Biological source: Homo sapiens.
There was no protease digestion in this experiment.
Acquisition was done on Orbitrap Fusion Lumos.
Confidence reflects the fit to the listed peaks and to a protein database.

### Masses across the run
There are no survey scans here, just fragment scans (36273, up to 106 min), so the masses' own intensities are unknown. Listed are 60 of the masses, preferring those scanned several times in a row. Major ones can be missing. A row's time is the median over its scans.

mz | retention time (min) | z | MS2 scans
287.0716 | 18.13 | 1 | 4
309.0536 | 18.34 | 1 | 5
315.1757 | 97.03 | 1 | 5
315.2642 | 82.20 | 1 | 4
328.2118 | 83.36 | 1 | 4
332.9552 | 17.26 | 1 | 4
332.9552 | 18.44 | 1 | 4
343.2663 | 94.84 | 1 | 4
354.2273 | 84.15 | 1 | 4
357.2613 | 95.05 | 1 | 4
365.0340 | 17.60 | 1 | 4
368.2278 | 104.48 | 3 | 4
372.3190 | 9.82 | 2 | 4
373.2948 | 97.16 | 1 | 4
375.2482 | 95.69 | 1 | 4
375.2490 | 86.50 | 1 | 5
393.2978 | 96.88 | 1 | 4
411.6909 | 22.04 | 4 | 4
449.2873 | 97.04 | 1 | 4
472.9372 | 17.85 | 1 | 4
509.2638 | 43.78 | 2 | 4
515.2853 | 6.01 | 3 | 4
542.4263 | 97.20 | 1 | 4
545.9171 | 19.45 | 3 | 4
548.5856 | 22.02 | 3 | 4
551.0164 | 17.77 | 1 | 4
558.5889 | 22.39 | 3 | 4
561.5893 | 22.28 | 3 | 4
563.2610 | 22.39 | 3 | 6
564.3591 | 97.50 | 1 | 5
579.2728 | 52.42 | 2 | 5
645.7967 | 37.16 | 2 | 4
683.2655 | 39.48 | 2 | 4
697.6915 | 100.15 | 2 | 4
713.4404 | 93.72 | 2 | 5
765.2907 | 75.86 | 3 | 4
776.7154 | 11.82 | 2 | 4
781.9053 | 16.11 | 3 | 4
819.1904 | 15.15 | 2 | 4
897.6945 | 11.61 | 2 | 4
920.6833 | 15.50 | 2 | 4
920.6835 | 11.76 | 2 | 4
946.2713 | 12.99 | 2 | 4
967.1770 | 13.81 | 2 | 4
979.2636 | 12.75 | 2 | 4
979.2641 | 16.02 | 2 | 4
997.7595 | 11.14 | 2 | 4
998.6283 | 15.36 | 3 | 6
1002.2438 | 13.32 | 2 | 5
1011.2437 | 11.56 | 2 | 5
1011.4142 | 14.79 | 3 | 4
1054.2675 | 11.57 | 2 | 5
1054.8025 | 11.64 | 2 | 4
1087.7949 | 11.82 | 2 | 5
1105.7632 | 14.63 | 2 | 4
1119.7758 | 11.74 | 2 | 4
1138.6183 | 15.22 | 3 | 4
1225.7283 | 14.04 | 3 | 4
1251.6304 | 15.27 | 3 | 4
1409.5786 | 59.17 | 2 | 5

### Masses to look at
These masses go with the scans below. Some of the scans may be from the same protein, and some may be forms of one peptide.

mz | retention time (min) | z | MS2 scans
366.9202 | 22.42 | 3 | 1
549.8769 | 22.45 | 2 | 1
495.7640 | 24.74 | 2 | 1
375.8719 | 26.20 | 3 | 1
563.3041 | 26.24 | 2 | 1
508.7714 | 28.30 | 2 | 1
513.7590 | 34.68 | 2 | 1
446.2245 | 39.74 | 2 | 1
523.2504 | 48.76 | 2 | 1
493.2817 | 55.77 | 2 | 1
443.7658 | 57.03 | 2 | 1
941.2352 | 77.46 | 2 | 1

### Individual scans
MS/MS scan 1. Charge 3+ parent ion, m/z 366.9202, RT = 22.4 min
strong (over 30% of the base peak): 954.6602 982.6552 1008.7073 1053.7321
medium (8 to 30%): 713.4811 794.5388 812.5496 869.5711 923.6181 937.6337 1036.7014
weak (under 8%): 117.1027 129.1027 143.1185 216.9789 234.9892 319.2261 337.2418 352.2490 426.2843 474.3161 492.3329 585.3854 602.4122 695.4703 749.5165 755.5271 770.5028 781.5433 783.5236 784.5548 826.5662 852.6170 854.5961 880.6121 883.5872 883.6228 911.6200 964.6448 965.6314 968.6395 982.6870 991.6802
First choice: AKRTKKVGIV-[Amidated]
Assignment confidence: 99%
Identified fragments: 117.1027: y1, 426.2843: b8-H2O 2+, 585.3854: b5, 695.4703: b6-H2O, 713.4811: b6, 784.5548: a7, 794.5388: b7-H2O, 812.5496: b7, 869.5711: b8, 954.6602: a9, 964.6448: b9-H2O, 965.6314: b9-NH3, 982.6552: b9

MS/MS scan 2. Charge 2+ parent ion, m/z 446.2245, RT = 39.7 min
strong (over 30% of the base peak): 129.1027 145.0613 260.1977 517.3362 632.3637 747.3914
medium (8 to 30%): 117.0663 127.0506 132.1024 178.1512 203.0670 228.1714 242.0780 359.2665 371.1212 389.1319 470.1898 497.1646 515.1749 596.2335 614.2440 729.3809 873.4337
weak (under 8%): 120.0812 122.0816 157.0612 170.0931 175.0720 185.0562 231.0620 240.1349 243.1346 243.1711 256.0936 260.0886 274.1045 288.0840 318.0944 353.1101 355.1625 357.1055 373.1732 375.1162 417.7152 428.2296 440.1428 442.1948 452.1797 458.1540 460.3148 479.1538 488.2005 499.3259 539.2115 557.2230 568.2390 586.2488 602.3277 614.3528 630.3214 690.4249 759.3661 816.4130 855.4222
First choice: GSDDGTVKL
Assignment confidence: 99%
Identified fragments: 117.0663: a2, 127.0506: b2-H2O, 132.1024: y1, 145.0613: b2, 175.0720: int(SD-CO), 185.0562: int(SD-H2O), 203.0670: int(SD), 228.1714: int(VK), 231.0620: int(DD), 242.0780: b3-H2O, 243.1711: y2-NH3, 256.0936: int(DGT-H2O), 260.0886: b3, 260.1977: y2, 274.1045: int(DGT), 288.0840: int(DDG), 318.0944: int(SDD), 357.1055: b4-H2O, 359.2665: y3, 373.1732: int(DGTV), 375.1162: b4, 389.1319: int(DDGT), 417.7152: y8 2+, 460.3148: y4, 499.3259: y5-H2O, 515.1749: b6-H2O, 517.3362: y5, 614.2440: b7-H2O, 614.3528: y6-H2O, 632.3637: y6, 729.3809: y7-H2O, 747.3914: y7, 816.4130: y8-H2O

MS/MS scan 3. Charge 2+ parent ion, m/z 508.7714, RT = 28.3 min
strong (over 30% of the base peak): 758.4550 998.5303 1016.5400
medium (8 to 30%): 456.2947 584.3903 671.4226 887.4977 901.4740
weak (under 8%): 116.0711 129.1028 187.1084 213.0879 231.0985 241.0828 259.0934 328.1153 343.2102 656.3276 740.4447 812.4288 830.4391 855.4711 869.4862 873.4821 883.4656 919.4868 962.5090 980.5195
First choice: EESSKIRAP
Assignment confidence: 99%
Identified fragments: 116.0711: y1, 187.1084: y2, 231.0985: a2, 241.0828: b2-H2O, 259.0934: b2, 328.1153: b3-H2O, 343.2102: y3, 456.2947: y4, 584.3903: y5, 656.3276: b6-H2O, 671.4226: y6, 740.4447: y7-H2O, 758.4550: y7, 812.4288: b7-H2O, 830.4391: b7, 869.4862: y8-H2O, 873.4821: a8, 883.4656: b8-H2O, 887.4977: y8, 901.4740: b8, 1016.5400: precursor

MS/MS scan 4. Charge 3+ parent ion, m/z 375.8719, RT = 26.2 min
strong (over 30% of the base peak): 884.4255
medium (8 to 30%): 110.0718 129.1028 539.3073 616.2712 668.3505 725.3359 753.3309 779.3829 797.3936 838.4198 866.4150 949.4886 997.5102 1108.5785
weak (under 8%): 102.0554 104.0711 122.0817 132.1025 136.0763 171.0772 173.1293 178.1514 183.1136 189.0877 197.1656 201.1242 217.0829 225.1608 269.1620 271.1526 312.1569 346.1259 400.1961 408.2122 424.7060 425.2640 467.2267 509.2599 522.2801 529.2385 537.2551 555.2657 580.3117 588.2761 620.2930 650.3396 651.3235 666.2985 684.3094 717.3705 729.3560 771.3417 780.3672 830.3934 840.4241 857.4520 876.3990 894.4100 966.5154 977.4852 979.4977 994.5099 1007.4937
First choice: KLSEENRHL
Assignment confidence: 99%
Identified fragments: 102.0554: imm(E), 110.0718: imm(H), 132.1025: y1, 173.1293: int(LS-CO), 183.1136: int(LS-H2O), 189.0877: int(SE-CO), 201.1242: int(LS), 217.0829: int(SE), 225.1608: b2-NH3, 269.1620: y2, 271.1526: int(NR), 346.1259: int(SEE), 400.1961: int(ENR), 408.2122: int(NRH), 425.2640: y3, 522.2801: y4-NH3, 529.2385: int(EENR), 537.2551: int(ENRH), 539.3073: y4, 650.3396: y5-H2O, 651.3235: y5-NH3, 668.3505: y5, 779.3829: y6-H2O, 780.3672: y6-NH3, 797.3936: y6, 840.4241: b7-NH3, 857.4520: b7, 866.4150: y7-H2O, 884.4255: y7, 966.5154: a8, 977.4852: b8-NH3, 979.4977: y8-H2O, 994.5099: b8, 997.5102: y8

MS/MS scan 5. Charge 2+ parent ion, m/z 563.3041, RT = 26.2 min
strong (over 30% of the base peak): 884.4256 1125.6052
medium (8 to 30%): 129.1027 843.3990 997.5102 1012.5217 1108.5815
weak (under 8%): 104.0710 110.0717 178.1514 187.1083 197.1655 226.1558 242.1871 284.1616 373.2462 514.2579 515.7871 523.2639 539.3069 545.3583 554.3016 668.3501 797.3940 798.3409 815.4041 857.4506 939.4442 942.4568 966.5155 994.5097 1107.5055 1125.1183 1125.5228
The same neutral mass as scan 4, in a different charge state and at about the same time. The peaks in common include that scan's b7, b8, y4, y5, y6, y7 and y8.
First choice: KLSEENRHL
Assignment confidence: 99%
Identified fragments: 110.0717: imm(H), 242.1871: b2, 539.3069: y4, 554.3016: precursor-H2O 2+, 668.3501: y5, 797.3940: y6, 857.4506: b7, 884.4256: y7, 966.5155: a8, 994.5097: b8, 997.5102: y8, 1125.6052: precursor

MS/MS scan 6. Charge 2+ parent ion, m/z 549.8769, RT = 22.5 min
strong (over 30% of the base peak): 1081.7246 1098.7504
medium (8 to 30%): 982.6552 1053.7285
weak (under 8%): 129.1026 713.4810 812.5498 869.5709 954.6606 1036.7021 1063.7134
Same neutral mass as scan 1, in a different charge state and at about the same time. Shared peaks include that scan's b6, b7, b8 and b9.
First choice: AKRTKKVGIV-[Amidated]
Assignment confidence: 90%
Identified fragments: 713.4810: b6, 812.5498: b7, 869.5709: b8, 954.6606: a9, 982.6552: b9, 1098.7504: precursor

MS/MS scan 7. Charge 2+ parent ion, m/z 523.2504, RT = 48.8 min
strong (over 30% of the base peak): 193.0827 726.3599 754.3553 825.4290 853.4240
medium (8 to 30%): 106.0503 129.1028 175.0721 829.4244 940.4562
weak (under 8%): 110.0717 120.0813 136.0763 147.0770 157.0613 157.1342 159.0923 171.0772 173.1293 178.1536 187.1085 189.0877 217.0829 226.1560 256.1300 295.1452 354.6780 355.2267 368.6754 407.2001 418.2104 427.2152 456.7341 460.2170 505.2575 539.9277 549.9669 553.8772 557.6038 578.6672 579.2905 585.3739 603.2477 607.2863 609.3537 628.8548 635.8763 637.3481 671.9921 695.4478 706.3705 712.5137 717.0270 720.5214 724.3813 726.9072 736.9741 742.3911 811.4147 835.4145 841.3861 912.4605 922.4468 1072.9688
First choice: SESRFFVSS
Assignment confidence: 99%
Identified fragments: 106.0503: y1, 120.0813: imm(F), 175.0721: y2-H2O, 187.1085: int(VS), 189.0877: a2, 193.0827: y2, 217.0829: b2, 295.1452: b5-H2O 2+, 368.6754: b6-H2O 2+, 418.2104: b7-H2O 2+, 427.2152: b7 2+, 460.2170: b4, 579.2905: a5, 607.2863: b5, 724.3813: y6-H2O, 726.3599: a6, 742.3911: y6, 754.3553: b6, 811.4147: y7-H2O, 825.4290: a7, 829.4244: y7, 835.4145: b7-H2O, 853.4240: b7, 912.4605: a8, 922.4468: b8-H2O, 940.4562: b8

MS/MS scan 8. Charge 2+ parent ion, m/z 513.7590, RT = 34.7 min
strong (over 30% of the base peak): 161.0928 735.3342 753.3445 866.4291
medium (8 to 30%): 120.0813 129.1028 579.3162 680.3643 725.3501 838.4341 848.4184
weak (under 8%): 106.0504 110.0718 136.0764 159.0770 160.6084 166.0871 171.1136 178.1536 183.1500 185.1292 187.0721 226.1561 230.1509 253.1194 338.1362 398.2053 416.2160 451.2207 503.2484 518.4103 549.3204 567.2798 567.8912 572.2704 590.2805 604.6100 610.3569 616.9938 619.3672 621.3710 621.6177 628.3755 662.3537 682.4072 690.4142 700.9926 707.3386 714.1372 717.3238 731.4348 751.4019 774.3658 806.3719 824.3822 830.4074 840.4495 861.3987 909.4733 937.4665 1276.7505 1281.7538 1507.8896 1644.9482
First choice: GETKSSYIAA
Assignment confidence: 99%
Identified fragments: 136.0764: imm(Y), 159.0770: a2, 161.0928: y2, 185.1292: int(IA), 187.0721: b2, 230.1509: int(TK), 338.1362: int(SSY), 398.2053: b4-H2O, 416.2160: b4, 451.2207: int(SSYI), 503.2484: b5, 572.2704: b6-H2O, 590.2805: b6, 725.3501: a7, 735.3342: b7-H2O, 753.3445: b7, 838.4341: a8, 840.4495: y8, 848.4184: b8-H2O, 866.4291: b8, 909.4733: a9, 937.4665: b9

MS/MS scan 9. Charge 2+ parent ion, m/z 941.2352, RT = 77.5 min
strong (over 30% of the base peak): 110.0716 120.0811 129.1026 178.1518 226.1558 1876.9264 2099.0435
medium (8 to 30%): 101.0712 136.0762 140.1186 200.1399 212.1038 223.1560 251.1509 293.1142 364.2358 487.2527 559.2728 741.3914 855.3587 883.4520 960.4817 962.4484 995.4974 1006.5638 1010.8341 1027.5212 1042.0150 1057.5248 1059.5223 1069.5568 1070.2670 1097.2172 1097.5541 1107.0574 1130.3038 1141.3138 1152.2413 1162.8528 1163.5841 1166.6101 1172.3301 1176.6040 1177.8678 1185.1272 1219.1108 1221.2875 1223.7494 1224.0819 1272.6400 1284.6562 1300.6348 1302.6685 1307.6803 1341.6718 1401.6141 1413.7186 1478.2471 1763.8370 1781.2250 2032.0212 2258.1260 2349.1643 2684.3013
First choice: not identified

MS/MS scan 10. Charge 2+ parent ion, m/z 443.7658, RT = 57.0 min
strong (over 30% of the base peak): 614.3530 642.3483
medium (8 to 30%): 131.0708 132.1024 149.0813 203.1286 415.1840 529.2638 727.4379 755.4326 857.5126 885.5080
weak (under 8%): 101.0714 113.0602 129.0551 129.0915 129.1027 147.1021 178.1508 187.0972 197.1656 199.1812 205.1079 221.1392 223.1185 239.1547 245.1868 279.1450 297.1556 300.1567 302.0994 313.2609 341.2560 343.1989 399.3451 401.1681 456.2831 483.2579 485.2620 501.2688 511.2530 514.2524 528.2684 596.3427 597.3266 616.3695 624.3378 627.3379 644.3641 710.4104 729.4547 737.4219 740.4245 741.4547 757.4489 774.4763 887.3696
First choice: KVDGEIIL
Assignment confidence: 75%
Other possibilities: something else (prob. 25%)
Identified fragments: 132.1024: y1, 245.1868: y2, 300.1567: int(GEI), 302.0994: int(DGE), 343.1989: b3, 401.1681: int(VDGE), 415.1840: int(DGEI), 501.2688: a5, 511.2530: b5-H2O, 529.2638: b5, 614.3530: a6, 624.3378: b6-H2O, 642.3483: b6, 727.4379: a7, 737.4219: b7-H2O, 740.4245: y7-H2O, 755.4326: b7

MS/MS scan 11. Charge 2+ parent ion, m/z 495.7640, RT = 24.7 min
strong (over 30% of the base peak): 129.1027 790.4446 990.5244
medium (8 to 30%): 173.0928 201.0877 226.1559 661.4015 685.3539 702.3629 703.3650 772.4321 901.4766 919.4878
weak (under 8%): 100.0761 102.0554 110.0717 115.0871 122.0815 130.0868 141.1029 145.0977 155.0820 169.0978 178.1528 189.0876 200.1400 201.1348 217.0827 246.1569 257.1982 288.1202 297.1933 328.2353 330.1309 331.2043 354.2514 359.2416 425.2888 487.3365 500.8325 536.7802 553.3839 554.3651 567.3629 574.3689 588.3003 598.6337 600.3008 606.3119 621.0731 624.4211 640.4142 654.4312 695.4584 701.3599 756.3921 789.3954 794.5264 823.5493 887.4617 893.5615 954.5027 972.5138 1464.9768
First choice: AEESSKIRA
Assignment confidence: 99%
Identified fragments: 102.0554: imm(E), 173.0928: a2, 201.0877: b2, 246.1569: y2, 330.1309: b3, 331.2043: y6 2+, 359.2416: y3, 487.3365: y4, 574.3689: y5, 661.4015: y6, 772.4321: y7-H2O, 790.4446: y7, 901.4766: b8, 919.4878: y8, 990.5244: precursor

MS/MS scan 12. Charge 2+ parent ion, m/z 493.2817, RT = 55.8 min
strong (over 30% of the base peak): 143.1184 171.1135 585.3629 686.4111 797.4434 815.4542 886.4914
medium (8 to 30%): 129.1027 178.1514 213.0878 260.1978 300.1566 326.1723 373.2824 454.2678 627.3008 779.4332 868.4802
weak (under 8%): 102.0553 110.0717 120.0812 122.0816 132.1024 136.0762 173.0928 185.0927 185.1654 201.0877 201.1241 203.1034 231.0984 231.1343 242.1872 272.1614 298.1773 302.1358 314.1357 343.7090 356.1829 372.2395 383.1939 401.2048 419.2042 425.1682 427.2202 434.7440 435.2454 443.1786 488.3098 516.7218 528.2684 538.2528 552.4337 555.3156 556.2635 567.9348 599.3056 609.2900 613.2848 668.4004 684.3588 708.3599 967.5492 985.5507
First choice: VAETPDIKL
Assignment confidence: 99%
Identified fragments: 102.0553: imm(E), 132.1024: y1, 143.1184: a2, 171.1135: b2, 173.0928: int(AE-CO), 185.0927: int(PD-CO), 201.0877: int(AE), 203.1034: int(ET-CO), 213.0878: int(PD), 231.0984: int(ET), 242.1872: y2-H2O, 260.1978: y2, 272.1614: a3, 300.1566: b3, 302.1358: int(AET), 314.1357: int(TPD), 326.1723: int(PDI), 343.7090: y6 2+, 373.2824: y3, 383.1939: b4-H2O, 401.2048: b4, 427.2202: int(TPDI), 434.7440: y8-H2O 2+, 443.1786: int(ETPD), 454.2678: int(PDIK), 488.3098: y4, 585.3629: y5, 613.2848: b6, 668.4004: y6-H2O, 686.4111: y6, 708.3599: b7-H2O, 797.4434: y7-H2O, 815.4542: y7, 868.4802: y8-H2O, 886.4914: y8

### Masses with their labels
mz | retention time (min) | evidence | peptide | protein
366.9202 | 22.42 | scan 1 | AKRTKKVGIV-[Amidated] | RPL37A
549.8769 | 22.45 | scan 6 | AKRTKKVGIV-[Amidated] | RPL37A
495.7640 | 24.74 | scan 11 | AEESSKIRA | SRPRA
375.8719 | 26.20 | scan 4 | KLSEENRHL | VAPA
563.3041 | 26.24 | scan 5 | KLSEENRHL | VAPA
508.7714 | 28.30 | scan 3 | EESSKIRAP | SRPRA
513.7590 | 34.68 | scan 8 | GETKSSYIAA | TRMT1L
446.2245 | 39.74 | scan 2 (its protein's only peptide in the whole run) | GSDDGTVKL | SNRNP40 (rests on one peptide)
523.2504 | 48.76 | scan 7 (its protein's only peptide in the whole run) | SESRFFVSS | BSG (rests on one peptide)
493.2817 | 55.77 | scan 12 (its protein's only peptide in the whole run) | VAETPDIKL | RPS5 (rests on one peptide)
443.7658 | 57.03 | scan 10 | KVDGEIIL (uncertain) | -
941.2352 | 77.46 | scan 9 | unknown | -

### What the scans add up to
- Scans 3 and 11: 2 peptides of Signal recognition particle receptor subunit alpha (SRPRA, P08240). These scans cover residues 124-133 of its 638 residues.